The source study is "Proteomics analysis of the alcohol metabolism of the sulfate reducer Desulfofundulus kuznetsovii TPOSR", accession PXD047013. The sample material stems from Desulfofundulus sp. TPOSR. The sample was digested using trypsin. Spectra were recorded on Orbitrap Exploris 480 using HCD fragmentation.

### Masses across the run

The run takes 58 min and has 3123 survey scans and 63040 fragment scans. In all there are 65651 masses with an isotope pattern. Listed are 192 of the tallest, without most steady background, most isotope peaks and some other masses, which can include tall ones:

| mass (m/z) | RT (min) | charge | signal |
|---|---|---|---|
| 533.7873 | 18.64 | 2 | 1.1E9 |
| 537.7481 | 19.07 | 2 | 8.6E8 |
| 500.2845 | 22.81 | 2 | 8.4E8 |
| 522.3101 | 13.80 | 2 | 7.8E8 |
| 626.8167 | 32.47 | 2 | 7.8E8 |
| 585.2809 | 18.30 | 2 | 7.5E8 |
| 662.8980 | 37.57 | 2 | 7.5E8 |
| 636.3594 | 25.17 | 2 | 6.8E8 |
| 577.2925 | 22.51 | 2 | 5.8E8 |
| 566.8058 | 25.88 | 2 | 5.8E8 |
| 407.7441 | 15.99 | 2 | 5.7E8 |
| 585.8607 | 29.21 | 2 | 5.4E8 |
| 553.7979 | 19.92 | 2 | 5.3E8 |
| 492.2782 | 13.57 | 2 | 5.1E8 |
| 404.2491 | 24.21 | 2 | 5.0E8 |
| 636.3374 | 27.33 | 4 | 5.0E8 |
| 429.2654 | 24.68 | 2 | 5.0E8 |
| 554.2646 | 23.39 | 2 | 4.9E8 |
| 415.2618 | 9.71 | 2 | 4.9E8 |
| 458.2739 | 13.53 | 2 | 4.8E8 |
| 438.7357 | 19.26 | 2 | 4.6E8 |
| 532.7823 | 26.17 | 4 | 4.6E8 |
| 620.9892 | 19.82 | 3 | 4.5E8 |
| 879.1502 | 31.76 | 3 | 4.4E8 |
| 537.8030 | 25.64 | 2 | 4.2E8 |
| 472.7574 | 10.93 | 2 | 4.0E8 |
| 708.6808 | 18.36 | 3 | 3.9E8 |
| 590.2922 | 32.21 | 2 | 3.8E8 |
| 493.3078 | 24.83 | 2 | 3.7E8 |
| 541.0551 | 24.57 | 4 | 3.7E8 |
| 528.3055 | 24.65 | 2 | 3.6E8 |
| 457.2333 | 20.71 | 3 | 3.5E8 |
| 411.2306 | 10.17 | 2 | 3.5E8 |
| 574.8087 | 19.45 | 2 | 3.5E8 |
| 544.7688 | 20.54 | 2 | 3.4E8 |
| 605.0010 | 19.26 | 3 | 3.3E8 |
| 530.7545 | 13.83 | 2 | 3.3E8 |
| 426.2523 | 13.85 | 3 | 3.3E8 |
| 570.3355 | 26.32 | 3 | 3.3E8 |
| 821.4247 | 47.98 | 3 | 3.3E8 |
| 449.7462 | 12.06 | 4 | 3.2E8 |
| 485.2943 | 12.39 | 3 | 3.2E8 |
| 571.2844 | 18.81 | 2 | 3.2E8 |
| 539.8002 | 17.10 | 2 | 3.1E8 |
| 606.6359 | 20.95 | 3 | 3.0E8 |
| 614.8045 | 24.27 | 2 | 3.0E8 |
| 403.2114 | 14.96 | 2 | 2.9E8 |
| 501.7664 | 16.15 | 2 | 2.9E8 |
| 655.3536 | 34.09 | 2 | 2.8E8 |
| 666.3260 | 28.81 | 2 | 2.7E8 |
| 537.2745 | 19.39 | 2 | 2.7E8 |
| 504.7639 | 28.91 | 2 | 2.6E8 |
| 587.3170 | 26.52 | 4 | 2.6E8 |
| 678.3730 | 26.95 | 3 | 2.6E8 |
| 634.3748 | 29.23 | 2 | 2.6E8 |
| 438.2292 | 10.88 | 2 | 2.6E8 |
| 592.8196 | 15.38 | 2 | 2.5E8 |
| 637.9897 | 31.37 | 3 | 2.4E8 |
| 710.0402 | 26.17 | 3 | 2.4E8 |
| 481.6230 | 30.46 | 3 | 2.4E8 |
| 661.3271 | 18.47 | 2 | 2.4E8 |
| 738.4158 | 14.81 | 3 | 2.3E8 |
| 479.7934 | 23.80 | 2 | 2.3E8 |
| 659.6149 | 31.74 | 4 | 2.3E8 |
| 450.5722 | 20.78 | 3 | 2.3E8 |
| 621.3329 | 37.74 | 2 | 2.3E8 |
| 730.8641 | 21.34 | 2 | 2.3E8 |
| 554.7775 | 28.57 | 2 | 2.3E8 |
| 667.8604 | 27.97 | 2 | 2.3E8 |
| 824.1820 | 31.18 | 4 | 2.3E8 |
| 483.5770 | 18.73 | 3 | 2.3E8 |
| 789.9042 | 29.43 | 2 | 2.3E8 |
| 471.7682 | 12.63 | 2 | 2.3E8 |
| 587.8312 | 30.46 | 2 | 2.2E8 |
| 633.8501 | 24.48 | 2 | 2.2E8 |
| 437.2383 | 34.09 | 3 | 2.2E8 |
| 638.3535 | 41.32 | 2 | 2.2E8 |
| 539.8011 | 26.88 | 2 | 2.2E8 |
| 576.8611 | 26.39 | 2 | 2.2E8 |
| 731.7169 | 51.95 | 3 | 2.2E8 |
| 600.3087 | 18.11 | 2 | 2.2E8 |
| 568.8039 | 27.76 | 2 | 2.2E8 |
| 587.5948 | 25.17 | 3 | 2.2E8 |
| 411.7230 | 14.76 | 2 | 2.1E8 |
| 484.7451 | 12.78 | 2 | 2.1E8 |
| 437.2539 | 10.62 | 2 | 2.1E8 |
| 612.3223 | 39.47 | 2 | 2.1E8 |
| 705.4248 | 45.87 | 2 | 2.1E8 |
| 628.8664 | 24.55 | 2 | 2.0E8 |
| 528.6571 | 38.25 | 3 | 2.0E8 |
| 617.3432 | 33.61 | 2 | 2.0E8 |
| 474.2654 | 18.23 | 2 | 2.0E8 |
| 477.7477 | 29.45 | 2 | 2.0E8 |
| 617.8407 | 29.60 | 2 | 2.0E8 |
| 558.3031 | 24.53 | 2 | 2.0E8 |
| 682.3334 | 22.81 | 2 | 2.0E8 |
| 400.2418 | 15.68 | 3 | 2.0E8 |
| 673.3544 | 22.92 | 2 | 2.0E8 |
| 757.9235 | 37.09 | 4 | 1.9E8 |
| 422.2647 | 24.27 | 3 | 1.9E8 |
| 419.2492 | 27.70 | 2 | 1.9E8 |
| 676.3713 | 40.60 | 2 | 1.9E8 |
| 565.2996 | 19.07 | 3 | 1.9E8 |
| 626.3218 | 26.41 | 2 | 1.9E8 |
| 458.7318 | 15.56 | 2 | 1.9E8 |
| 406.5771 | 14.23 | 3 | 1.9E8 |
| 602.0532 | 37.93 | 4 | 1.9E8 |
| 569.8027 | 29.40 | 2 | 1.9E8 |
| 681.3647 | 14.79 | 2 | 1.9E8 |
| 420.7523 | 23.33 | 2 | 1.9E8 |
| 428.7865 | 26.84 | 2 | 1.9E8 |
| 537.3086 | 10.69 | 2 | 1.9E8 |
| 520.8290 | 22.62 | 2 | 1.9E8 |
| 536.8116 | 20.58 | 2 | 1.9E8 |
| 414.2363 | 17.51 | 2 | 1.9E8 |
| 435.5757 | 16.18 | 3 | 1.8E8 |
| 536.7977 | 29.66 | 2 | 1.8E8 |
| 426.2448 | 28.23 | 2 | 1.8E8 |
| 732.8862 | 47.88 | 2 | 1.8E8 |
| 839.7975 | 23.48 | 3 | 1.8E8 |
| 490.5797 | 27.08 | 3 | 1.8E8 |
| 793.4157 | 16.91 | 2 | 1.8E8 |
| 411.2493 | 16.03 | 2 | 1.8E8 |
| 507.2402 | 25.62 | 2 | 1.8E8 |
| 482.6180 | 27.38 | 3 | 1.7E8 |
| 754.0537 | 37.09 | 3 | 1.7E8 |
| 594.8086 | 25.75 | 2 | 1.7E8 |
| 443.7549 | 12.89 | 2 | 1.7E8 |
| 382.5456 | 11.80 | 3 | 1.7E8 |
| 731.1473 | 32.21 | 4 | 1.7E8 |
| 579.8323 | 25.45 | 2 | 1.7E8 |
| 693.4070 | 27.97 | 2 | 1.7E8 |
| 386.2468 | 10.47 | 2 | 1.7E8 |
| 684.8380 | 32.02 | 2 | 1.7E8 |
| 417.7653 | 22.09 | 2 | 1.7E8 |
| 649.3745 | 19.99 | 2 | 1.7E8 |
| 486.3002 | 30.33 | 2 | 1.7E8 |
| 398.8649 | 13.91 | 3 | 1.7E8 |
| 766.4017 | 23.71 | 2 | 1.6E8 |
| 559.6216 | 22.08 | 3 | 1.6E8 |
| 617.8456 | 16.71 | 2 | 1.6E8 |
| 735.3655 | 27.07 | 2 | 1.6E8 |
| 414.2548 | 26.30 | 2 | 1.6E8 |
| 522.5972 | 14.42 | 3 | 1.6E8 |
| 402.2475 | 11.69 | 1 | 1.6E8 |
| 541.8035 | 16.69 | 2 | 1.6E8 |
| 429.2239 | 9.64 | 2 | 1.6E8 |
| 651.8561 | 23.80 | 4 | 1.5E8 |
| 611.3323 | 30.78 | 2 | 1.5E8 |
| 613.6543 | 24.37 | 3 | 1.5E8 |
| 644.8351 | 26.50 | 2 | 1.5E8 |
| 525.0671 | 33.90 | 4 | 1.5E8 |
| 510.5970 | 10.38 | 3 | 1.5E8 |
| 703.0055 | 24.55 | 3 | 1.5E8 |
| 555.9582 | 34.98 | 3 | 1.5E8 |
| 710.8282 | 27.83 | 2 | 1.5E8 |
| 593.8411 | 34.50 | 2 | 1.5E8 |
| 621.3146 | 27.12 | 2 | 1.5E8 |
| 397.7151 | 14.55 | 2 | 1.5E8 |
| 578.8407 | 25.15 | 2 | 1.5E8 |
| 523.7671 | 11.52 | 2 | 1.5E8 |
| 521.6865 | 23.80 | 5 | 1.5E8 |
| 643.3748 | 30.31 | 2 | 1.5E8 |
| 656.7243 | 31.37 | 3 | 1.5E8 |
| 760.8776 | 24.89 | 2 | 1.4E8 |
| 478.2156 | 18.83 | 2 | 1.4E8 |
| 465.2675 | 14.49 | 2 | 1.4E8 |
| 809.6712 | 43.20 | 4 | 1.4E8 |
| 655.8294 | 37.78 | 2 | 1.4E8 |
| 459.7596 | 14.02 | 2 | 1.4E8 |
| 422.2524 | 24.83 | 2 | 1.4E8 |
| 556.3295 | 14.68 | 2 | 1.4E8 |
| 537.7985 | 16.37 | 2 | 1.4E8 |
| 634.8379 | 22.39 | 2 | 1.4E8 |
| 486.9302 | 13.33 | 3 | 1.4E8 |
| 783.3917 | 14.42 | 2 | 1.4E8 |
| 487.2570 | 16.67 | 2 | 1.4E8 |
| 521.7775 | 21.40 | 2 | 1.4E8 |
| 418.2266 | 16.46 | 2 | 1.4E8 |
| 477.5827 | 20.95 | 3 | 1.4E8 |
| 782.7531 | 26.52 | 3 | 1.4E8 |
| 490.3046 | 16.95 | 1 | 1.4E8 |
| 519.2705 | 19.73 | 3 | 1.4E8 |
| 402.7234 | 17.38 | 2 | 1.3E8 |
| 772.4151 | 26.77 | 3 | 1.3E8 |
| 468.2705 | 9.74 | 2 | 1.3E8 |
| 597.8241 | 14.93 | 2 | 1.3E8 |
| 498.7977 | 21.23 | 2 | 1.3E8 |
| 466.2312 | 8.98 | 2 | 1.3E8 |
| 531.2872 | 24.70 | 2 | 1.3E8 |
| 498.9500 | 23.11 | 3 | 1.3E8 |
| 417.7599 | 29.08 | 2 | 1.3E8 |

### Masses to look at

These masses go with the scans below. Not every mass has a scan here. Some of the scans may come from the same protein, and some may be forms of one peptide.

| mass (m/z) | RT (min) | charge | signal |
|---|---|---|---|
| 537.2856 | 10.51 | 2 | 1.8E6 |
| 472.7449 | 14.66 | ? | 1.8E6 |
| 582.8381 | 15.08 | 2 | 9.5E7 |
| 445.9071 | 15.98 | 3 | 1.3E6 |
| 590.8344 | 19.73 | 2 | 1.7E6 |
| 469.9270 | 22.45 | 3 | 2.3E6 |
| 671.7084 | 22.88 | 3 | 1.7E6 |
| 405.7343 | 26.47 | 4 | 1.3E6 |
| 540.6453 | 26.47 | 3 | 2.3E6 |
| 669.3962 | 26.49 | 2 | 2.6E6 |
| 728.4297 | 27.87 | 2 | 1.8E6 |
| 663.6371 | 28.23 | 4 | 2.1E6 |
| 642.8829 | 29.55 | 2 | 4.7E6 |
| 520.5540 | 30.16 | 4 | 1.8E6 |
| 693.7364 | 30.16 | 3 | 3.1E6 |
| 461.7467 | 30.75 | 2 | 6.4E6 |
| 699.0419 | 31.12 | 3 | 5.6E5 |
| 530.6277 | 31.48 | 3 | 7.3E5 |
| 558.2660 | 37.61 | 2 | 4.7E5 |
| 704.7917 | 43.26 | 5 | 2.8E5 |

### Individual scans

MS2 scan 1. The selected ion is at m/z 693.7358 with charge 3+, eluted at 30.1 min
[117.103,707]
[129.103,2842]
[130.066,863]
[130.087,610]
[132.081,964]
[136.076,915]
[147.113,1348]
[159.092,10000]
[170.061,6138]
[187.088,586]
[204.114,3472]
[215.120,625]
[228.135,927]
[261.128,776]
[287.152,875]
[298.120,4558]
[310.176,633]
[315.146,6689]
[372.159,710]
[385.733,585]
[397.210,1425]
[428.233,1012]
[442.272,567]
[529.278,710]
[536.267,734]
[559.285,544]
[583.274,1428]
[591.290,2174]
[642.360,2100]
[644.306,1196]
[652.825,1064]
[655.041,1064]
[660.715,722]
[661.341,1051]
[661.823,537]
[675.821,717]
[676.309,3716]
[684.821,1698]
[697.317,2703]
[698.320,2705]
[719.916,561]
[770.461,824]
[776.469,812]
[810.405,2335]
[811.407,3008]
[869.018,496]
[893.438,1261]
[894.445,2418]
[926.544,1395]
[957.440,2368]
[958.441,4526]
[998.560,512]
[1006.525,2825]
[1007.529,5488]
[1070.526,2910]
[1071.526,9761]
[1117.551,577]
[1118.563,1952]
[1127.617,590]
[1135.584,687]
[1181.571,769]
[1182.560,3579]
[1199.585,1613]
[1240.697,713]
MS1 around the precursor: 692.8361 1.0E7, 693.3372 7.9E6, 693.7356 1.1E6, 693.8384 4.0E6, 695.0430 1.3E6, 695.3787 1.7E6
Assignment: VQDGKIVVLEDLKLEQPR
Certainty: 0.90
Close rivals: none found
Protein: Large ribosomal subunit protein uL4 (rplD, A0A1M6G7V7, Desulfofundulus thermosubterraneus)
Interpreted peaks:
[117.103,707] ?
[129.103,2842] ?
[130.066,863] ?
[130.087,610] ?
[132.081,964] ?
[136.076,915] ?
[147.113,1348] ?
[159.092,10000] ?
[170.061,6138] ?
[187.088,586] ?
[204.114,3472] ?
[215.120,625] ?
[228.135,927] b2
[261.128,776] ?
[287.152,875] ?
[298.120,4558] ?
[310.176,633] ?
[315.146,6689] ?
[372.159,710] ?
[385.733,585] y6^2+
[397.210,1425] ?
[428.233,1012] ?
[442.272,567] y7^2+
[529.278,710] y4
[536.267,734] ?
[559.285,544] ?
[583.274,1428] ?
[591.290,2174] ?
[642.360,2100] y5
[644.306,1196] ?
[652.825,1064] ?
[655.041,1064] ?
[660.715,722] y17^3+
[661.341,1051] ?
[661.823,537] ?
[675.821,717] ?
[676.309,3716] ?
[684.821,1698] ?
[697.317,2703] ?
[698.320,2705] ?
[719.916,561] y12^2+
[770.461,824] y6
[776.469,812] y13^2+
[810.405,2335] ?
[811.407,3008] ?
[869.018,496] y15^2+
[893.438,1261] ?
[894.445,2418] ?
[926.544,1395] y16^2+
[957.440,2368] ?
[958.441,4526] ?
[998.560,512] y8
[1006.525,2825] ?
[1007.529,5488] ?
[1070.526,2910] ?
[1071.526,9761] ?
[1117.551,577] ?
[1118.563,1952] ?
[1127.617,590] y9
[1135.584,687] ?
[1181.571,769] ?
[1182.560,3579] ?
[1199.585,1613] ?
[1240.697,713] y10
Likely also present: WQIM(ox)INGESYK, charge 2, m/z 692.84; its peaks: 147.113 (y1), 310.176 (y2), 315.146 (b2), 397.210 (y3), 428.233 (b3), 583.274 (y5), 697.317 (y6), 810.405 (y7), 957.440 (y8), 1070.526 (y9)

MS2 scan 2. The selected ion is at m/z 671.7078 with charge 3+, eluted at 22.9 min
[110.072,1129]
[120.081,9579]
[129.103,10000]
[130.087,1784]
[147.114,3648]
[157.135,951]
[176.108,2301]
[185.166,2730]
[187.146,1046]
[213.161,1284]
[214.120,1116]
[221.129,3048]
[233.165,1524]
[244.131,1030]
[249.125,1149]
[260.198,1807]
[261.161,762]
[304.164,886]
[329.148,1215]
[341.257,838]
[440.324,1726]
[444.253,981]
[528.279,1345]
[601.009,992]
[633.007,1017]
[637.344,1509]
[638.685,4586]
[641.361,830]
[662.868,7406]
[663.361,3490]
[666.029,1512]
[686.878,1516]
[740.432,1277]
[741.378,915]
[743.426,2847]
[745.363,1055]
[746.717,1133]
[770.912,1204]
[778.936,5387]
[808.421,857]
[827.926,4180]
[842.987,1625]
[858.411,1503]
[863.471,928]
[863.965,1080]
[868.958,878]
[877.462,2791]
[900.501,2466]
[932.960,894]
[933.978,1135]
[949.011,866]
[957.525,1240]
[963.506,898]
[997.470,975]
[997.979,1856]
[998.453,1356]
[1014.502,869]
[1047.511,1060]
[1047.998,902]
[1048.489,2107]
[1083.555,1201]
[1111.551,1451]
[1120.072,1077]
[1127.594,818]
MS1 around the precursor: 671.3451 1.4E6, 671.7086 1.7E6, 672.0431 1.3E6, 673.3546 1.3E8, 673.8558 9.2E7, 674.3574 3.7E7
Assignment: VNDKALVVTADREENVIK
Certainty: 0.99
Close rivals: none found
Protein: Large ribosomal subunit protein uL4 (rplD, A0A1M6G7V7, Desulfofundulus thermosubterraneus)
Interpreted peaks:
[110.072,1129] ?
[120.081,9579] ?
[129.103,10000] y1-H2O
[130.087,1784] y1-NH3
[147.114,3648] y1
[157.135,951] ?
[176.108,2301] ?
[185.166,2730] ?
[187.146,1046] ?
[213.161,1284] ?
[214.120,1116] b2
[221.129,3048] ?
[233.165,1524] ?
[244.131,1030] ?
[249.125,1149] ?
[260.198,1807] y2
[261.161,762] ?
[304.164,886] ?
[329.148,1215] b3
[341.257,838] y3-H2O
[440.324,1726] ?
[444.253,981] y7^2+
[528.279,1345] b5
[601.009,992] ?
[633.007,1017] ?
[637.344,1509] y11^2+
[638.685,4586] y17^3+
[641.361,830] b6
[662.868,7406] ?
[663.361,3490] ?
[666.029,1512] parent-NH3^3+
[686.878,1516] y12^2+
[740.432,1277] b7
[741.378,915] ?
[743.426,2847] y13^2+
[745.363,1055] ?
[746.717,1133] ?
[770.912,1204] b14^2+
[778.936,5387] y14^2+
[808.421,857] ?
[827.926,4180] b15^2+
[842.987,1625] y15^2+
[858.411,1503] ?
[863.471,928] ?
[863.965,1080] ?
[868.958,878] ?
[877.462,2791] b16^2+
[900.501,2466] y16^2+
[932.960,894] ?
[933.978,1135] ?
[949.011,866] y17-NH3^2+
[957.525,1240] y17^2+
[963.506,898] ?
[997.470,975] ?
[997.979,1856] ?
[998.453,1356] ?
[1014.502,869] ?
[1047.511,1060] ?
[1047.998,902] ?
[1048.489,2107] ?
[1083.555,1201] ?
[1111.551,1451] ?
[1120.072,1077] ?
[1127.594,818] ?

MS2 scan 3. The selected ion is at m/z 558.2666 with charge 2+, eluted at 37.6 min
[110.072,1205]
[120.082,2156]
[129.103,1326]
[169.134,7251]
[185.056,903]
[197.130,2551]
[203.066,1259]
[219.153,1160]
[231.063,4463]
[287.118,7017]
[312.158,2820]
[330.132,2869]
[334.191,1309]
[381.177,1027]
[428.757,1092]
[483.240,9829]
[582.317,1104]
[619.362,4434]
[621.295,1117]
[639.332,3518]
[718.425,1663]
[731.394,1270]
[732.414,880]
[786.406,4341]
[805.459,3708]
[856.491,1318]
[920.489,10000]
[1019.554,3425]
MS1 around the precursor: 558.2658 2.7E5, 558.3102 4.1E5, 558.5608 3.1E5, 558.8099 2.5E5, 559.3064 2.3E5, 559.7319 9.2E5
Assignment: DDVFGVPVHM
Certainty: 0.99
Close rivals: none found
Protein: Large ribosomal subunit protein uL4 (rplD, A0A1M6G7V7, Desulfofundulus thermosubterraneus)
Interpreted peaks:
[110.072,1205] imm. H
[120.082,2156] imm. F
[129.103,1326] ?
[169.134,7251] int. VP-CO
[185.056,903] ?
[197.130,2551] int. VP
[203.066,1259] a2
[219.153,1160] ?
[231.063,4463] b2
[287.118,7017] y2
[312.158,2820] ?
[330.132,2869] b3
[334.191,1309] int. PVH
[381.177,1027] ?
[428.757,1092] ?
[483.240,9829] y4
[582.317,1104] y5
[619.362,4434] ?
[621.295,1117] ?
[639.332,3518] y6
[718.425,1663] ?
[731.394,1270] ?
[732.414,880] ?
[786.406,4341] y7
[805.459,3708] ?
[856.491,1318] ?
[920.489,10000] ?
[1019.554,3425] ?

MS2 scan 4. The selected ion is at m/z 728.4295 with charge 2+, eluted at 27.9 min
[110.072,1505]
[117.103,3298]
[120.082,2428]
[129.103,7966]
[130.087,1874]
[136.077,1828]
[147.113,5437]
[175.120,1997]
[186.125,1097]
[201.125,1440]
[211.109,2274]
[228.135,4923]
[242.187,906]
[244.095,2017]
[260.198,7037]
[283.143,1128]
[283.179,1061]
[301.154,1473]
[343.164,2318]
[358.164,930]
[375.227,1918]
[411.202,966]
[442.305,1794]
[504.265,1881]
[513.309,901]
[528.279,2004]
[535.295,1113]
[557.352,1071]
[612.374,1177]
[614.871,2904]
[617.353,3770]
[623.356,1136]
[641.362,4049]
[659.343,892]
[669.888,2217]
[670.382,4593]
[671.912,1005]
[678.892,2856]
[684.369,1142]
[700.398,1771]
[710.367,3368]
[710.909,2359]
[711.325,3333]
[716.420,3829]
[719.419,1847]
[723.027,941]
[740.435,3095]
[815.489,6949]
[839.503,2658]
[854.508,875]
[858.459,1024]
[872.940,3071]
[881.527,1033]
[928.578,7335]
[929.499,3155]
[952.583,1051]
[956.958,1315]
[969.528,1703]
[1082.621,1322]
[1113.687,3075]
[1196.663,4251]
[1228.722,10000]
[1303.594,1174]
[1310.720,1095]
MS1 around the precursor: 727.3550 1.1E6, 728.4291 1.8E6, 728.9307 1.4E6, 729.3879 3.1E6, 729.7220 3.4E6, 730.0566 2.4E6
Relative to scan 1, the neutral mass is about 623.34 Da lighter. The peaks in common include scan 1's b2. Moved by the same mass, divided by the ion's charge: that scan's y8 to 375.227 (y3 here), y9 to 504.265 (y4 here), y10 to 617.353 (y5 here), y15^2+ to 557.352 (y10^2+ here), y16^2+ to 614.871 (y11^2+ here).
Assignment: VQDGKIVVLEDLK
Certainty: 0.99
Close rivals: none found
Protein: Large ribosomal subunit protein uL4 (rplD, A0A1M6G7V7, Desulfofundulus thermosubterraneus)
Interpreted peaks:
[110.072,1505] ?
[117.103,3298] ?
[120.082,2428] ?
[129.103,7966] y1-H2O
[130.087,1874] y1-NH3
[136.077,1828] ?
[147.113,5437] y1
[175.120,1997] ?
[186.125,1097] int. GK
[201.125,1440] ?
[211.109,2274] b2-NH3
[228.135,4923] b2
[242.187,906] y2-H2O
[244.095,2017] int. QD
[260.198,7037] y2
[283.143,1128] ?
[283.179,1061] ?
[301.154,1473] int. DGK
[343.164,2318] b3
[358.164,930] int. LED
[375.227,1918] y3
[411.202,966] ?
[442.305,1794] ?
[504.265,1881] y4
[513.309,901] ?
[528.279,2004] b5
[535.295,1113] ?
[557.352,1071] y10^2+
[612.374,1177] ?
[614.871,2904] y11^2+
[617.353,3770] y5
[623.356,1136] b6-H2O
[641.362,4049] b6
[659.343,892] ?
[669.888,2217] y12-H2O^2+
[670.382,4593] y12-NH3^2+
[671.912,1005] ?
[678.892,2856] y12^2+
[684.369,1142] ?
[700.398,1771] ?
[710.367,3368] ?
[710.909,2359] ?
[711.325,3333] ?
[716.420,3829] y6
[719.419,1847] parent-H2O^2+
[723.027,941] ?
[740.435,3095] b7
[815.489,6949] y7
[839.503,2658] b8
[854.508,875] ?
[858.459,1024] ?
[872.940,3071] ?
[881.527,1033] ?
[928.578,7335] y8
[929.499,3155] ?
[952.583,1051] b9
[956.958,1315] ?
[969.528,1703] ?
[1082.621,1322] ?
[1113.687,3075] y10
[1196.663,4251] b11
[1228.722,10000] y11
[1303.594,1174] ?
[1310.720,1095] ?

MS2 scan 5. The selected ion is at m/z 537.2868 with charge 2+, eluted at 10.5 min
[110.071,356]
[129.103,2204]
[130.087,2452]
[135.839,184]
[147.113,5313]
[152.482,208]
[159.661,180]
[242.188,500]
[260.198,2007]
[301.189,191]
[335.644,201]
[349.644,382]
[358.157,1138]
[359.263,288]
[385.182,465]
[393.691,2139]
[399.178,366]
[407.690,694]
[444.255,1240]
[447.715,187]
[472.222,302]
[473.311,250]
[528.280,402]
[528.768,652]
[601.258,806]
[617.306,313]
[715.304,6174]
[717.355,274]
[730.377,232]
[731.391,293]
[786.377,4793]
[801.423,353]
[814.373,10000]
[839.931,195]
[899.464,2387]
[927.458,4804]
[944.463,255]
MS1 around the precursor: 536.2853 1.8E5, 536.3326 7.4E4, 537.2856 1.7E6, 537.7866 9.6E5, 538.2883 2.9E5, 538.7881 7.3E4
Relative to scan 2, the neutral mass is about 939.54 Da lighter. Shared peaks include scan 2's y1, y2 and y7^2+. Moved by the same mass, divided by the ion's charge: scan 2's b15^2+ to 358.157 (b6^2+ here), b16^2+ to 407.690 (b7^2+ here).
Assignment: ADREENVIK
Certainty: 0.99
Close rivals: none found
Protein: Large ribosomal subunit protein uL4 (rplD, A0A1M6G7V7, Desulfofundulus thermosubterraneus)
Interpreted peaks:
[110.071,356] ?
[129.103,2204] y1-H2O
[130.087,2452] y1-NH3
[135.839,184] ?
[147.113,5313] y1
[152.482,208] ?
[159.661,180] ?
[242.188,500] y2-H2O
[260.198,2007] y2
[301.189,191] ?
[335.644,201] ?
[349.644,382] b6-NH3^2+
[358.157,1138] b6^2+
[359.263,288] y3
[385.182,465] ?
[393.691,2139] ?
[399.178,366] b7-NH3^2+
[407.690,694] b7^2+
[444.255,1240] y7^2+
[447.715,187] ?
[472.222,302] b4
[473.311,250] y4
[528.280,402] parent-H2O^2+
[528.768,652] parent-NH3^2+
[601.258,806] b5
[617.306,313] ?
[715.304,6174] b6
[717.355,274] ?
[730.377,232] ?
[731.391,293] y6
[786.377,4793] a7
[801.423,353] ?
[814.373,10000] b7
[839.931,195] ?
[899.464,2387] a8
[927.458,4804] b8
[944.463,255] ?

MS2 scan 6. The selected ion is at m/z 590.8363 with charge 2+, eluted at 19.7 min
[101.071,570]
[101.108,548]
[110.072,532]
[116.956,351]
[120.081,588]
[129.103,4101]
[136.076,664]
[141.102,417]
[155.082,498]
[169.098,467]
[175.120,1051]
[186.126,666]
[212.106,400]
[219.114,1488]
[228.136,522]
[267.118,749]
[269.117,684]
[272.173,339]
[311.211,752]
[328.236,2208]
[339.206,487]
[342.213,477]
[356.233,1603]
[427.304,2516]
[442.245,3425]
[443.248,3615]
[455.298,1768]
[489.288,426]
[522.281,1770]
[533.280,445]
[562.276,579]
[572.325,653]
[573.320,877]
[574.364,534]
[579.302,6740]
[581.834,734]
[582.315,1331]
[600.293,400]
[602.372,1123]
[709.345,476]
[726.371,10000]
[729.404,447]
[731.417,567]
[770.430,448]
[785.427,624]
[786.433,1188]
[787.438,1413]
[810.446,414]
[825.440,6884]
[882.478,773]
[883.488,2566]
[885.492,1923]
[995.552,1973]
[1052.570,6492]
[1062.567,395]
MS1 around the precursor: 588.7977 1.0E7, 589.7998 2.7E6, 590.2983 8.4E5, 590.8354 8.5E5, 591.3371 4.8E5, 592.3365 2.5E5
Assignment: KGGIVFGPH(ox)PR
Certainty: 0.45
Close rivals: KGGIVFGP(ox)HPR, 0.25
The site of the modification is ambiguous.
Protein: Large ribosomal subunit protein uL4 (rplD, A0A1M6G7V7, Desulfofundulus thermosubterraneus), if the peptide is right
Interpreted peaks for the first candidate:
[101.071,570] ?
[101.108,548] a1
[110.072,532] imm. H
[116.956,351] ?
[120.081,588] imm. F
[129.103,4101] ?
[136.076,664] ?
[141.102,417] ?
[155.082,498] int. GP
[169.098,467] b2-NH3
[175.120,1051] y1
[186.126,666] b2
[212.106,400] ?
[219.114,1488] ?
[228.136,522] int. GGI
[267.118,749] ?
[269.117,684] ?
[272.173,339] y2
[311.211,752] ?
[328.236,2208] a4
[339.206,487] b4-NH3
[342.213,477] ?
[356.233,1603] b4
[427.304,2516] a5
[442.245,3425] ?
[443.248,3615] ?
[455.298,1768] b5
[489.288,426] ?
[522.281,1770] y4
[533.280,445] ?
[562.276,579] y5-NH3
[572.325,653] ?
[573.320,877] ?
[574.364,534] ?
[579.302,6740] y5
[581.834,734] parent-H2O^2+
[582.315,1331] ?
[600.293,400] ?
[602.372,1123] b6
[709.345,476] y6-NH3
[726.371,10000] y6
[729.404,447] ?
[731.417,567] ?
[770.430,448] ?
[785.427,624] ?
[786.433,1188] ?
[787.438,1413] ?
[810.446,414] ?
[825.440,6884] y7
[882.478,773] ?
[883.488,2566] ?
[885.492,1923] ?
[995.552,1973] y9
[1052.570,6492] y10
[1062.567,395] ?

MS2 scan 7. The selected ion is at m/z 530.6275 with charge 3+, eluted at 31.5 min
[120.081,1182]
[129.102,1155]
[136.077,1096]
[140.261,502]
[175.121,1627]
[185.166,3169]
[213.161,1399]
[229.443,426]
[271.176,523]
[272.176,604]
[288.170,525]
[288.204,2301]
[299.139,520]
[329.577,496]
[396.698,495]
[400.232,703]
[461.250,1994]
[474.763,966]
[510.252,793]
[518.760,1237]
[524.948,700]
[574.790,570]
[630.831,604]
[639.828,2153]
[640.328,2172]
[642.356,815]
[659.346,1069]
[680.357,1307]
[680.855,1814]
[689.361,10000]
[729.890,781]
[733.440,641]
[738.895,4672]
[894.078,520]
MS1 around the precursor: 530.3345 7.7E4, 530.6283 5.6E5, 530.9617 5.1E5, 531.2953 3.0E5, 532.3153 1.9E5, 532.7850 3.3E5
Assignment: IVVLEDLKLEQPR with a calcium ion in place of two protons (+37.947 Da); the site is not settled
Certainty: 0.90
Close rivals: none found
Protein: Large ribosomal subunit protein uL4 (rplD, A0A1M6G7V7, Desulfofundulus thermosubterraneus)
Interpreted peaks:
[120.081,1182] ?
[129.102,1155] ?
[136.077,1096] ?
[140.261,502] ?
[175.121,1627] y1
[185.166,3169] a2
[213.161,1399] b2
[229.443,426] ?
[271.176,523] ?
[272.176,604] y2
[288.170,525] ?
[288.204,2301] ?
[299.139,520] ?
[329.577,496] ?
[396.698,495] ?
[400.232,703] y3
[461.250,1994] ?
[474.763,966] b8^2+
[510.252,793] y8-NH3^2+
[518.760,1237] y8^2+
[524.948,700] parent-NH3^3+
[574.790,570] ?
[630.831,604] y10-H2O^2+
[639.828,2153] y10^2+
[640.328,2172] y10^2+ 13C
[642.356,815] y5
[659.346,1069] ?
[680.357,1307] y11-H2O^2+
[680.855,1814] y11-NH3^2+
[689.361,10000] y11^2+
[729.890,781] y12-H2O^2+
[733.440,641] ?
[738.895,4672] y12^2+
[894.078,520] ?

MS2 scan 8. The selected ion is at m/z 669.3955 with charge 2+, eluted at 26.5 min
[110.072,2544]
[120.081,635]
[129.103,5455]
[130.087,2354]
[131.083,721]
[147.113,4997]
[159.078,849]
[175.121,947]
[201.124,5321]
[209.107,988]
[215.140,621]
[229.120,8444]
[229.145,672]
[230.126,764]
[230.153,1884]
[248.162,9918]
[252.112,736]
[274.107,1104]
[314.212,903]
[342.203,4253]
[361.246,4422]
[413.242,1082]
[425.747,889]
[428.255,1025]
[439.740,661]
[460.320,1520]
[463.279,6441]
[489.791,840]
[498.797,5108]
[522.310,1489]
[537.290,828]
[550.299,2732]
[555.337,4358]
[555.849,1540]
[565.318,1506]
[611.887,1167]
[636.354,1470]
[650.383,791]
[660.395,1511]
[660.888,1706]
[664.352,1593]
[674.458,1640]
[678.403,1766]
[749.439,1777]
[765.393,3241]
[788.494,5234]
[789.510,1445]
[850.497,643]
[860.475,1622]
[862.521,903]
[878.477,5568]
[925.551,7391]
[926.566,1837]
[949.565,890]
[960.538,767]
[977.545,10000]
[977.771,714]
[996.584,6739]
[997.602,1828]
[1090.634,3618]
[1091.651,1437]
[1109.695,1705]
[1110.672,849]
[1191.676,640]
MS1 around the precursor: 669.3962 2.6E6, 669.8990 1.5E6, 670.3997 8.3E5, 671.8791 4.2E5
Assignment: DLLAHNTLVITK
Certainty: 0.99
Close rivals: none found
Protein: Large ribosomal subunit protein uL4 (rplD, A0A1M6G7V7, Desulfofundulus thermosubterraneus)
Interpreted peaks:
[110.072,2544] imm. H
[120.081,635] ?
[129.103,5455] y1-H2O
[130.087,2354] y1-NH3
[131.083,721] ?
[147.113,4997] y1
[159.078,849] ?
[175.121,947] ?
[201.124,5321] a2
[209.107,988] ?
[215.140,621] int. TL
[229.120,8444] b2
[229.145,672] ?
[230.126,764] ?
[230.153,1884] y2-H2O
[248.162,9918] y2
[252.112,736] int. HN
[274.107,1104] ?
[314.212,903] a3
[342.203,4253] b3
[361.246,4422] y3
[413.242,1082] b4
[425.747,889] ?
[428.255,1025] int. NTLV
[439.740,661] b8^2+
[460.320,1520] y4
[463.279,6441] y8^2+
[489.791,840] y9-H2O^2+
[498.797,5108] y9^2+
[522.310,1489] ?
[537.290,828] ?
[550.299,2732] b5
[555.337,4358] y10^2+
[555.849,1540] ?
[565.318,1506] ?
[611.887,1167] y11^2+
[636.354,1470] ?
[650.383,791] ?
[660.395,1511] parent-H2O^2+
[660.888,1706] parent-NH3^2+
[664.352,1593] b6
[674.458,1640] ?
[678.403,1766] ?
[749.439,1777] ?
[765.393,3241] b7
[788.494,5234] y7
[789.510,1445] ?
[850.497,643] ?
[860.475,1622] b8-H2O
[862.521,903] ?
[878.477,5568] b8
[925.551,7391] y8
[926.566,1837] ?
[949.565,890] ?
[960.538,767] ?
[977.545,10000] b9
[977.771,714] ?
[996.584,6739] y9
[997.602,1828] ?
[1090.634,3618] b10
[1091.651,1437] y10-H2O
[1109.695,1705] ?
[1110.672,849] ?
[1191.676,640] b11

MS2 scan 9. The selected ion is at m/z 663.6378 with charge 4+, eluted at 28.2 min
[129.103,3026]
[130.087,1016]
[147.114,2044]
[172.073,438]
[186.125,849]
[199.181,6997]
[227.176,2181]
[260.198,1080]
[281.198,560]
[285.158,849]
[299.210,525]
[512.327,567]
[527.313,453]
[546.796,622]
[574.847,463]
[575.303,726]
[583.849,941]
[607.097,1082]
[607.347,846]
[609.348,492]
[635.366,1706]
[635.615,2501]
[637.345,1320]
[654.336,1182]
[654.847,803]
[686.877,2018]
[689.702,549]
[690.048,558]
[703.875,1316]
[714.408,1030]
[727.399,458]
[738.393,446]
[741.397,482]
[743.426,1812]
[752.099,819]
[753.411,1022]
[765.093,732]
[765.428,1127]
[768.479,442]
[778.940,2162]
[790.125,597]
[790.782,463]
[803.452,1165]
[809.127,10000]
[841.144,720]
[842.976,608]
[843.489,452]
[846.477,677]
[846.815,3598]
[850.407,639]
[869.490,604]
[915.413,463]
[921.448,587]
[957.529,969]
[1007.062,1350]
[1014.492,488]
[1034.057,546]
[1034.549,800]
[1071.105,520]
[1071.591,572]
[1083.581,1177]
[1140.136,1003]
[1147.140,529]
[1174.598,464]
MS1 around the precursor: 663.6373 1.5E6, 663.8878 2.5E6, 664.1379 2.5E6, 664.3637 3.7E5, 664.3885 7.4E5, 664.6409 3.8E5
Against scan 2, this peptide measures about 638.42 Da heavier. The peaks in common include scan 2's y1, y2, y11^2+, y12^2+, y13^2+, y14^2+, y15^2+ and y17^2+. Shifted by that mass, divided by the ion's charge: that scan's b15^2+ to 1147.140 (b21^2+ here).
Assignment: ILGNLKVNDKALVVTADREENVIK
Certainty: 0.99
Close rivals: none found
Protein: Large ribosomal subunit protein uL4 (rplD, A0A1M6G7V7, Desulfofundulus thermosubterraneus)
Interpreted peaks:
[129.103,3026] y1-H2O
[130.087,1016] y1-NH3
[147.114,2044] y1
[172.073,438] int. GN
[186.125,849] ?
[199.181,6997] a2
[227.176,2181] b2
[260.198,1080] y2
[281.198,560] ?
[285.158,849] int. LGN
[299.210,525] ?
[512.327,567] ?
[527.313,453] ?
[546.796,622] ?
[574.847,463] b11-H2O^2+
[575.303,726] ?
[583.849,941] b11^2+
[607.097,1082] y22^4+
[607.347,846] y22^4+ 13C
[609.348,492] ?
[635.366,1706] y23^4+
[635.615,2501] y23^4+ 13C
[637.345,1320] y11^2+
[654.336,1182] ?
[654.847,803] ?
[686.877,2018] y12^2+
[689.702,549] ?
[690.048,558] ?
[703.875,1316] ?
[714.408,1030] y19^3+
[727.399,458] ?
[738.393,446] ?
[741.397,482] ?
[743.426,1812] y13^2+
[752.099,819] y20^3+
[753.411,1022] ?
[765.093,732] b21^3+
[765.428,1127] b21^3+ 13C
[768.479,442] ?
[778.940,2162] y14^2+
[790.125,597] y21^3+
[790.782,463] ?
[803.452,1165] ?
[809.127,10000] y22^3+
[841.144,720] ?
[842.976,608] y15^2+
[843.489,452] ?
[846.477,677] ?
[846.815,3598] y23^3+
[850.407,639] ?
[869.490,604] y7-H2O
[915.413,463] ?
[921.448,587] ?
[957.529,969] y17^2+
[1007.062,1350] y18^2+
[1014.492,488] ?
[1034.057,546] ?
[1034.549,800] ?
[1071.105,520] y19^2+
[1071.591,572] ?
[1083.581,1177] ?
[1140.136,1003] ?
[1147.140,529] b21^2+
[1174.598,464] y10

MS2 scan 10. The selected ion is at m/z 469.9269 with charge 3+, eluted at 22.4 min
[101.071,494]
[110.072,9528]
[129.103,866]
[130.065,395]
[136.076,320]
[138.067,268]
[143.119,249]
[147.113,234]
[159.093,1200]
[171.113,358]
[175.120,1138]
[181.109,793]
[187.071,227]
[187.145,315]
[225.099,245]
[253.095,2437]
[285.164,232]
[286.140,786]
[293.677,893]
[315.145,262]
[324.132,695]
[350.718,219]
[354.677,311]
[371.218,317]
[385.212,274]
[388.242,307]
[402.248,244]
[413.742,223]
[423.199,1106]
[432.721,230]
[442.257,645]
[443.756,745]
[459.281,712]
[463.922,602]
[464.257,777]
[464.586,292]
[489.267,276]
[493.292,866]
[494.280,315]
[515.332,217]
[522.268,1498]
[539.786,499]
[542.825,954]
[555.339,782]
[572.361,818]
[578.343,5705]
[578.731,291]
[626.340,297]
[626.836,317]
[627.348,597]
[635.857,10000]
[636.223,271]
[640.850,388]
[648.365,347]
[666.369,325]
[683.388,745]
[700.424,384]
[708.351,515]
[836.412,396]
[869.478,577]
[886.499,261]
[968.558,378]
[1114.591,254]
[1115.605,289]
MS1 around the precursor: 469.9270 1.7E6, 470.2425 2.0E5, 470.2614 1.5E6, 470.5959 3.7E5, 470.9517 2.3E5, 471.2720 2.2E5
Assignment: HDAVVWQLAGRR
Certainty: 0.99
Close rivals: none found
Protein: Large ribosomal subunit protein uL4 (rplD, A0A1M6G7V7, Desulfofundulus thermosubterraneus)
Interpreted peaks:
[101.071,494] imm. Q
[110.072,9528] imm. H
[129.103,866] ?
[130.065,395] ?
[136.076,320] ?
[138.067,268] ?
[143.119,249] int. AV-CO
[147.113,234] ?
[159.093,1200] imm. W
[171.113,358] int. AV
[175.120,1138] y1
[181.109,793] ?
[187.071,227] int. DA
[187.145,315] ?
[225.099,245] a2
[253.095,2437] b2
[285.164,232] ?
[286.140,786] int. DAV
[293.677,893] ?
[315.145,262] int. WQ
[324.132,695] b3
[350.718,219] y6^2+
[354.677,311] b6^2+
[371.218,317] y3-NH3
[385.212,274] int. DAVV
[388.242,307] y3
[402.248,244] ?
[413.742,223] ?
[423.199,1106] b4
[432.721,230] ?
[442.257,645] y4-NH3
[443.756,745] y7^2+
[459.281,712] y4
[463.922,602] parent-H2O^3+
[464.257,777] parent-NH3^3+
[464.586,292] ?
[489.267,276] ?
[493.292,866] y8^2+
[494.280,315] ?
[515.332,217] ?
[522.268,1498] b5
[539.786,499] ?
[542.825,954] y9^2+
[555.339,782] y5-NH3
[572.361,818] y5
[578.343,5705] y10^2+
[578.731,291] ?
[626.340,297] ?
[626.836,317] ?
[627.348,597] y11-NH3^2+
[635.857,10000] y11^2+
[636.223,271] ?
[640.850,388] ?
[648.365,347] ?
[666.369,325] ?
[683.388,745] y6-NH3
[700.424,384] y6
[708.351,515] b6
[836.412,396] b7
[869.478,577] y7-NH3
[886.499,261] y7
[968.558,378] y8-NH3
[1114.591,254] ?
[1115.605,289] ?

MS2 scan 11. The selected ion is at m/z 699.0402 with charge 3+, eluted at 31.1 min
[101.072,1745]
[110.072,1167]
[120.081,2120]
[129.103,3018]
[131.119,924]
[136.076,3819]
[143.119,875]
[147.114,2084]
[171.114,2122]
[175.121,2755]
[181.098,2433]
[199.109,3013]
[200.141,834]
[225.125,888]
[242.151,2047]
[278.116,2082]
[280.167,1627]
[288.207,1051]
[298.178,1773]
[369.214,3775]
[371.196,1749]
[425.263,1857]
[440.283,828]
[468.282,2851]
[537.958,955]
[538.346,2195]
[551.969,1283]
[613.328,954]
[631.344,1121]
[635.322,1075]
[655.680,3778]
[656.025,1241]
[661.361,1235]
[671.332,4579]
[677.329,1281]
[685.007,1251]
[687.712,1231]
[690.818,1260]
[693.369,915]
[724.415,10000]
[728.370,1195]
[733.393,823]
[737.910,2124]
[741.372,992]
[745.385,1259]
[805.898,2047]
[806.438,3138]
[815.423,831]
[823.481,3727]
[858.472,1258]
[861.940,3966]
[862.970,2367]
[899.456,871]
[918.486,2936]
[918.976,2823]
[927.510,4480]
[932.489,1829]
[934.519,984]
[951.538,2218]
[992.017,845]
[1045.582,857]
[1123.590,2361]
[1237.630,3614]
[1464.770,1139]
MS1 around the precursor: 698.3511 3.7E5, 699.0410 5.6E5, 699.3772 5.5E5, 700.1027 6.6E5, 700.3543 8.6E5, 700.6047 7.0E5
Assignment: PTVAVYNINGDQVGEIHLR
Certainty: 0.99
Close rivals: none found
Protein: Large ribosomal subunit protein uL4 (rplD, A0A1M6G7V7, Desulfofundulus thermosubterraneus)
Interpreted peaks:
[101.072,1745] imm. Q
[110.072,1167] imm. H
[120.081,2120] ?
[129.103,3018] ?
[131.119,924] ?
[136.076,3819] imm. Y
[143.119,875] ?
[147.114,2084] ?
[171.114,2122] a2
[175.121,2755] y1
[181.098,2433] b2-H2O
[199.109,3013] b2
[200.141,834] ?
[225.125,888] ?
[242.151,2047] ?
[278.116,2082] int. YN
[280.167,1627] b3-H2O
[288.207,1051] y2
[298.178,1773] b3
[369.214,3775] b4
[371.196,1749] ?
[425.263,1857] y3
[440.283,828] ?
[468.282,2851] b5
[537.958,955] ?
[538.346,2195] y4
[551.969,1283] ?
[613.328,954] b6-H2O
[631.344,1121] b6
[635.322,1075] ?
[655.680,3778] ?
[656.025,1241] ?
[661.361,1235] ?
[671.332,4579] ?
[677.329,1281] ?
[685.007,1251] ?
[687.712,1231] ?
[690.818,1260] ?
[693.369,915] parent-NH3^3+
[724.415,10000] y6
[728.370,1195] b7-NH3
[733.393,823] ?
[737.910,2124] ?
[741.372,992] ?
[745.385,1259] b7
[805.898,2047] y14-NH3^2+
[806.438,3138] ?
[815.423,831] ?
[823.481,3727] y7
[858.472,1258] b8
[861.940,3966] ?
[862.970,2367] ?
[899.456,871] y16^2+
[918.486,2936] ?
[918.976,2823] ?
[927.510,4480] ?
[932.489,1829] ?
[934.519,984] y8-NH3
[951.538,2218] y8
[992.017,845] ?
[1045.582,857] ?
[1123.590,2361] y10
[1237.630,3614] y11
[1464.770,1139] y13

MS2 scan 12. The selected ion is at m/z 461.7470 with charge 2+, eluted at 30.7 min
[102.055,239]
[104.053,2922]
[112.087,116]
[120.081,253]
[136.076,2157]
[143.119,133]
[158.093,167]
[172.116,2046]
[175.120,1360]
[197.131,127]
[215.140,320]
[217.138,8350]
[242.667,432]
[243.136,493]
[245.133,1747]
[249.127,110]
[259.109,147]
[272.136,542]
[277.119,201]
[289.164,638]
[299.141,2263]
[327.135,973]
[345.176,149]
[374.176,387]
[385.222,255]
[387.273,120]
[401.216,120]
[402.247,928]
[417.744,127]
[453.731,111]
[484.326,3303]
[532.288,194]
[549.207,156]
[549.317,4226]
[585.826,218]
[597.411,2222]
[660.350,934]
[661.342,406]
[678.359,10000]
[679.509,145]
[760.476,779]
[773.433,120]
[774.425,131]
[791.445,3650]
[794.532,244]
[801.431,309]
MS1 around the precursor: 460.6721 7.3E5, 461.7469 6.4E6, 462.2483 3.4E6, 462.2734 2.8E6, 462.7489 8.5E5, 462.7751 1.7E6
Assignment: MLEFLNR
Certainty: 0.99
Close rivals: none found
Protein: Cell division topological specificity factor (minE, A0A1M6FJA8, Desulfofundulus thermosubterraneus)
Interpreted peaks:
[102.055,239] imm. E
[104.053,2922] imm. M
[112.087,116] imm. R-NH3
[120.081,253] imm. F
[136.076,2157] ?
[143.119,133] ?
[158.093,167] y1-NH3
[172.116,2046] ?
[175.120,1360] y1
[197.131,127] ?
[215.140,320] int. LE-CO
[217.138,8350] a2
[242.667,432] ?
[243.136,493] int. LE
[245.133,1747] b2
[249.127,110] ?
[259.109,147] int. EF-H2O
[272.136,542] y2-NH3
[277.119,201] int. EF
[289.164,638] y2
[299.141,2263] ?
[327.135,973] ?
[345.176,149] ?
[374.176,387] b3
[385.222,255] y3-NH3
[387.273,120] ?
[401.216,120] ?
[402.247,928] y3
[417.744,127] ?
[453.731,111] ?
[484.326,3303] ?
[532.288,194] y4-NH3
[549.207,156] ?
[549.317,4226] y4
[585.826,218] ?
[597.411,2222] ?
[660.350,934] y5-H2O
[661.342,406] ?
[678.359,10000] y5
[679.509,145] ?
[760.476,779] ?
[773.433,120] y6-H2O
[774.425,131] y6-NH3
[791.445,3650] y6
[794.532,244] ?
[801.431,309] ?

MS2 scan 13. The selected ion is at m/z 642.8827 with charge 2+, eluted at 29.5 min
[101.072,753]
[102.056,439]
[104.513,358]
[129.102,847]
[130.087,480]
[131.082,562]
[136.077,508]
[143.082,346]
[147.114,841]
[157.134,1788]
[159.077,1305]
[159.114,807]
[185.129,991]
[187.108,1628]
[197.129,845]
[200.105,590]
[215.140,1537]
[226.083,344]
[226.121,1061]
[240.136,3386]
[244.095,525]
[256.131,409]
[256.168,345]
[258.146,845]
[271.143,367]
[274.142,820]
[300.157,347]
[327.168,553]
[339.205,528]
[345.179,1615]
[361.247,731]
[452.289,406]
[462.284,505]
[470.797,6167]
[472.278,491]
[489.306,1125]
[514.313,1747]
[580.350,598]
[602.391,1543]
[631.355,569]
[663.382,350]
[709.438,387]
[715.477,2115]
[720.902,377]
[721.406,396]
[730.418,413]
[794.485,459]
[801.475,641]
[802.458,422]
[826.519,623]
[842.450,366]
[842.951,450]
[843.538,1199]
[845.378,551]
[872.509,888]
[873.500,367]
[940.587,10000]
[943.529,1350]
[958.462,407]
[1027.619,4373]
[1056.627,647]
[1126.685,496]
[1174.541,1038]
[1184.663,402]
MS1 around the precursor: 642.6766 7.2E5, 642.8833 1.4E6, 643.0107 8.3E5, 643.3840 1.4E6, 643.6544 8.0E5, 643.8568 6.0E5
Assignment: ASVSPQLLQTLK
Certainty: 0.99
Close rivals: none found
Protein: Cell division topological specificity factor (minE, A0A1M6FJA8, Desulfofundulus thermosubterraneus)
Interpreted peaks:
[101.072,753] imm. Q
[102.056,439] ?
[104.513,358] ?
[129.102,847] y1-H2O
[130.087,480] y1-NH3
[131.082,562] a2
[136.077,508] ?
[143.082,346] ?
[147.114,841] y1
[157.134,1788] ?
[159.077,1305] b2
[159.114,807] int. SV-CO
[185.129,991] ?
[187.108,1628] int. SV
[197.129,845] int. TL-H2O
[200.105,590] ?
[215.140,1537] int. TL
[226.083,344] ?
[226.121,1061] int. PQ
[240.136,3386] b3-H2O
[244.095,525] ?
[256.131,409] int. SVS-H2O
[256.168,345] ?
[258.146,845] b3
[271.143,367] ?
[274.142,820] int. SVS
[300.157,347] ?
[327.168,553] b4-H2O
[339.205,528] int. PQL
[345.179,1615] b4
[361.247,731] y3
[452.289,406] int. PQLL
[462.284,505] y8-NH3^2+
[470.797,6167] y8^2+
[472.278,491] y4-NH3
[489.306,1125] y4
[514.313,1747] y9^2+
[580.350,598] int. PQLLQ
[602.391,1543] y5
[631.355,569] ?
[663.382,350] ?
[709.438,387] ?
[715.477,2115] y6
[720.902,377] ?
[721.406,396] ?
[730.418,413] ?
[794.485,459] ?
[801.475,641] ?
[802.458,422] ?
[826.519,623] ?
[842.450,366] ?
[842.951,450] ?
[843.538,1199] y7
[845.378,551] ?
[872.509,888] ?
[873.500,367] ?
[940.587,10000] y8
[943.529,1350] ?
[958.462,407] ?
[1027.619,4373] y9
[1056.627,647] ?
[1126.685,496] y10
[1174.541,1038] ?
[1184.663,402] ?

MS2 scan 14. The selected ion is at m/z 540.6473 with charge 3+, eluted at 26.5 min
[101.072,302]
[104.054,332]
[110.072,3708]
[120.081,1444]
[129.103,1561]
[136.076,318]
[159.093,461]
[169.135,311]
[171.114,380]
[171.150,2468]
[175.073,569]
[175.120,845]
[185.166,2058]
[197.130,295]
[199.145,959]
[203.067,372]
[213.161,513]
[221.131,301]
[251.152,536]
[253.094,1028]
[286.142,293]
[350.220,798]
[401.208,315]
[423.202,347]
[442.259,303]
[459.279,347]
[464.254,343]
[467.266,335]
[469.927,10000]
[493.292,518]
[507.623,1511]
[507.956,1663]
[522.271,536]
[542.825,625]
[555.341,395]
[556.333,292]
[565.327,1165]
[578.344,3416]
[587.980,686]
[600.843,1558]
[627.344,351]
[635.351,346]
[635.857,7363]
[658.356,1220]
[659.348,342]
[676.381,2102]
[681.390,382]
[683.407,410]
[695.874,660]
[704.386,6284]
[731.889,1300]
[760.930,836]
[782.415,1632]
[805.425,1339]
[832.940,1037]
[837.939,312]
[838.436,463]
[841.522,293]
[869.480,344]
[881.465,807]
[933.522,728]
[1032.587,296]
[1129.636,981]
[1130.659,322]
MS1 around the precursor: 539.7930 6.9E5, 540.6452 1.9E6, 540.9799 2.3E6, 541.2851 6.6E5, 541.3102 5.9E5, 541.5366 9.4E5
Relative to scan 10, this peptide measures about 212.16 Da heavier. Shared peaks include that scan's y1, y4, y8^2+, y9^2+, y10^2+ and y11^2+. Shifted by that mass: that scan's b4 to 635.351 (b6 here).
Assignment: VLHDAVVWQLAGRR
Certainty: 0.99
Close rivals: none found
Protein: Large ribosomal subunit protein uL4 (rplD, A0A1M6G7V7, Desulfofundulus thermosubterraneus)
Interpreted peaks:
[101.072,302] imm. Q
[104.054,332] ?
[110.072,3708] imm. H
[120.081,1444] ?
[129.103,1561] ?
[136.076,318] ?
[159.093,461] imm. W
[169.135,311] ?
[171.114,380] int. AV
[171.150,2468] int. VV-CO
[175.073,569] ?
[175.120,845] y1
[185.166,2058] a2
[197.130,295] ?
[199.145,959] int. VV
[203.067,372] ?
[213.161,513] b2
[221.131,301] ?
[251.152,536] int. LH
[253.094,1028] int. HD
[286.142,293] int. DAV
[350.220,798] b3
[401.208,315] ?
[423.202,347] int. HDAV
[442.259,303] y4-NH3
[459.279,347] y4
[464.254,343] ?
[467.266,335] ?
[469.927,10000] y12^3+
[493.292,518] y8^2+
[507.623,1511] y13^3+
[507.956,1663] y13^3+ 13C
[522.271,536] ?
[542.825,625] y9^2+
[555.341,395] y5-NH3
[556.333,292] ?
[565.327,1165] ?
[578.344,3416] y10^2+
[587.980,686] ?
[600.843,1558] ?
[627.344,351] y11-NH3^2+
[635.351,346] b6
[635.857,7363] y11^2+
[658.356,1220] ?
[659.348,342] ?
[676.381,2102] ?
[681.390,382] ?
[683.407,410] ?
[695.874,660] y12-NH3^2+
[704.386,6284] y12^2+
[731.889,1300] ?
[760.930,836] y13^2+
[782.415,1632] ?
[805.425,1339] ?
[832.940,1037] ?
[837.939,312] ?
[838.436,463] ?
[841.522,293] ?
[869.480,344] y7-NH3
[881.465,807] ?
[933.522,728] ?
[1032.587,296] ?
[1129.636,981] ?
[1130.659,322] ?

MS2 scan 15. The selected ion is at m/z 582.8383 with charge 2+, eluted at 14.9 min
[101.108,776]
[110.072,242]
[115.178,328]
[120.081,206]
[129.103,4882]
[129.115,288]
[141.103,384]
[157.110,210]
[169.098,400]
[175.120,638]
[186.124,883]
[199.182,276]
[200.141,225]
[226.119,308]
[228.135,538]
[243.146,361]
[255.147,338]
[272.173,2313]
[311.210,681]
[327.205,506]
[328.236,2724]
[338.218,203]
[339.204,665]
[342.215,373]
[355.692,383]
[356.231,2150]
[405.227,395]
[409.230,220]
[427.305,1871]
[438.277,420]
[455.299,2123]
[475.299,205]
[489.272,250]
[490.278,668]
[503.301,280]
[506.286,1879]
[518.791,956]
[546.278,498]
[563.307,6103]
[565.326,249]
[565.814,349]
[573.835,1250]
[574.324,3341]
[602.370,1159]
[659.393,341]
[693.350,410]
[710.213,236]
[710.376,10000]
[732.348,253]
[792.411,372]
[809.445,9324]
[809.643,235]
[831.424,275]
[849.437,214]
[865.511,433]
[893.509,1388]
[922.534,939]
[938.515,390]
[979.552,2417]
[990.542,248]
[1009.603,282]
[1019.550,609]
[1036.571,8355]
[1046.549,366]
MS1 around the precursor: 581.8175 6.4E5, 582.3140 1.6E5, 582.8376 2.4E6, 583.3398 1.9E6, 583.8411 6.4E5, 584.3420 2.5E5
Assignment: KGGIVFGPHPR
Certainty: 0.99
Close rivals: none found
Protein: Large ribosomal subunit protein uL4 (rplD, A0A1M6G7V7, Desulfofundulus thermosubterraneus)
Interpreted peaks:
[101.108,776] a1
[110.072,242] imm. H
[115.178,328] ?
[120.081,206] imm. F
[129.103,4882] ?
[129.115,288] imm. R
[141.103,384] ?
[157.110,210] y1-H2O
[169.098,400] b2-NH3
[175.120,638] y1
[186.124,883] b2
[199.182,276] ?
[200.141,225] ?
[226.119,308] b3-NH3
[228.135,538] int. GGI
[243.146,361] b3
[255.147,338] y2-NH3
[272.173,2313] y2
[311.210,681] ?
[327.205,506] int. GGIV
[328.236,2724] a4
[338.218,203] b4-H2O
[339.204,665] b4-NH3
[342.215,373] ?
[355.692,383] y6^2+
[356.231,2150] b4
[405.227,395] y7^2+
[409.230,220] y3
[427.305,1871] a5
[438.277,420] b5-NH3
[455.299,2123] b5
[475.299,205] ?
[489.272,250] ?
[490.278,668] y9^2+
[503.301,280] ?
[506.286,1879] y4
[518.791,956] y10^2+
[546.278,498] y5-NH3
[563.307,6103] y5
[565.326,249] ?
[565.814,349] ?
[573.835,1250] parent-H2O^2+
[574.324,3341] parent-NH3^2+
[602.370,1159] b6
[659.393,341] b7
[693.350,410] y6-NH3
[710.213,236] ?
[710.376,10000] y6
[732.348,253] ?
[792.411,372] y7-NH3
[809.445,9324] y7
[809.643,235] ?
[831.424,275] ?
[849.437,214] ?
[865.511,433] a9
[893.509,1388] b9
[922.534,939] y8
[938.515,390] ?
[979.552,2417] y9
[990.542,248] ?
[1009.603,282] ?
[1019.550,609] y10-NH3
[1036.571,8355] y10
[1046.549,366] ?

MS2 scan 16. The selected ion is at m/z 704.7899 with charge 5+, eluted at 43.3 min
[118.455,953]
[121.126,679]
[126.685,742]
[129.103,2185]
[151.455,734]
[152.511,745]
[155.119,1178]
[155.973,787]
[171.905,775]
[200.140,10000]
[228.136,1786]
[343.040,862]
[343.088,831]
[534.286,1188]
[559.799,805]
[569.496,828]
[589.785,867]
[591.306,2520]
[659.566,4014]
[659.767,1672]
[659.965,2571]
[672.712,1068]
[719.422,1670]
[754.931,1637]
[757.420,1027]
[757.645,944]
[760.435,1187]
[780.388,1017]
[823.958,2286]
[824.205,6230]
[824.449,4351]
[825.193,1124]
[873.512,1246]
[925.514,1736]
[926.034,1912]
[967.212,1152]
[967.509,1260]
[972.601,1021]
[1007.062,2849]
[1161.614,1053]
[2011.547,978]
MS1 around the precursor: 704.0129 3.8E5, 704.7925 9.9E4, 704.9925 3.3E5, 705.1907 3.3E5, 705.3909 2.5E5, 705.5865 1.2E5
Assignment: NIPGIKPMSADGLNVYDLLAHNTLVITKDAVAR
Certainty: 0.90
Close rivals: none found
Protein: Large ribosomal subunit protein uL4 (rplD, A0A1M6G7V7, Desulfofundulus thermosubterraneus)
Interpreted peaks:
[118.455,953] ?
[121.126,679] ?
[126.685,742] ?
[129.103,2185] ?
[151.455,734] ?
[152.511,745] ?
[155.119,1178] ?
[155.973,787] ?
[171.905,775] ?
[200.140,10000] a2
[228.136,1786] b2
[343.040,862] ?
[343.088,831] ?
[534.286,1188] ?
[559.799,805] ?
[569.496,828] ?
[589.785,867] ?
[591.306,2520] b12^2+
[659.566,4014] ?
[659.767,1672] ?
[659.965,2571] ?
[672.712,1068] ?
[719.422,1670] y13^2+
[754.931,1637] y14^2+
[757.420,1027] ?
[757.645,944] ?
[760.435,1187] y7
[780.388,1017] ?
[823.958,2286] ?
[824.205,6230] ?
[824.449,4351] ?
[825.193,1124] ?
[873.512,1246] y8
[925.514,1736] y17^2+
[926.034,1912] ?
[967.212,1152] ?
[967.509,1260] ?
[972.601,1021] y9
[1007.062,2849] y18^2+
[1161.614,1053] ?
[2011.547,978] ?

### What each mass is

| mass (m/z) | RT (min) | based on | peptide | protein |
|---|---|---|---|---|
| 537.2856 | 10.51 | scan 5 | ADREENVIK | rplD |
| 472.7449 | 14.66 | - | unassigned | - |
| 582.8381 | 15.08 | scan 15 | KGGIVFGPHPR | rplD |
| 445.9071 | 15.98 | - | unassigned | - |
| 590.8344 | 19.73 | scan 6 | KGGIVFGPH(ox)PR (only a guess) | rplD, if the peptide is right |
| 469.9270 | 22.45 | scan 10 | HDAVVWQLAGRR | rplD |
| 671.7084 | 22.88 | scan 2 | VNDKALVVTADREENVIK | rplD |
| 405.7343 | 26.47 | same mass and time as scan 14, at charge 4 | VLHDAVVWQLAGRR | rplD |
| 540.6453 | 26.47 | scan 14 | VLHDAVVWQLAGRR | rplD |
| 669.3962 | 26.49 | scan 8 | DLLAHNTLVITK | rplD |
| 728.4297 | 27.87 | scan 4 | VQDGKIVVLEDLK | rplD |
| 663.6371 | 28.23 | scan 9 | ILGNLKVNDKALVVTADREENVIK | rplD |
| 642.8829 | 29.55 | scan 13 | ASVSPQLLQTLK | minE |
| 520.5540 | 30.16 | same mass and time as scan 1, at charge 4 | VQDGKIVVLEDLKLEQPR | rplD |
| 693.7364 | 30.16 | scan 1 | VQDGKIVVLEDLKLEQPR | rplD |
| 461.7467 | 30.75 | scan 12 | MLEFLNR | minE |
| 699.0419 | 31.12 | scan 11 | PTVAVYNINGDQVGEIHLR | rplD |
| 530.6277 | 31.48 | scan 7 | IVVLEDLKLEQPR with a calcium ion in place of two protons (+37.947 Da) (unlocalised) | rplD |
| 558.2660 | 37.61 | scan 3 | DDVFGVPVHM | rplD |
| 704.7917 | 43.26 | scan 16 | NIPGIKPMSADGLNVYDLLAHNTLVITKDAVAR | rplD |

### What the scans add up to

- Scans 1, 2, 3, 4, 5, 7, 8, 9, 10, 11, 14, 15 and 16: 13 peptides of Large ribosomal subunit protein uL4 (rplD, A0A1M6G7V7, Desulfofundulus thermosubterraneus). These scans cover residues 2-30, 32-45, 85-95, 118-135, 142-165 and 169-201 of its 208 residues. Scan 6 may belong here too.
- Scans 12 and 13: 2 peptides of Cell division topological specificity factor (minE, A0A1M6FJA8, Desulfofundulus thermosubterraneus). These scans cover residues 1-7 and 33-44 of its 95 residues.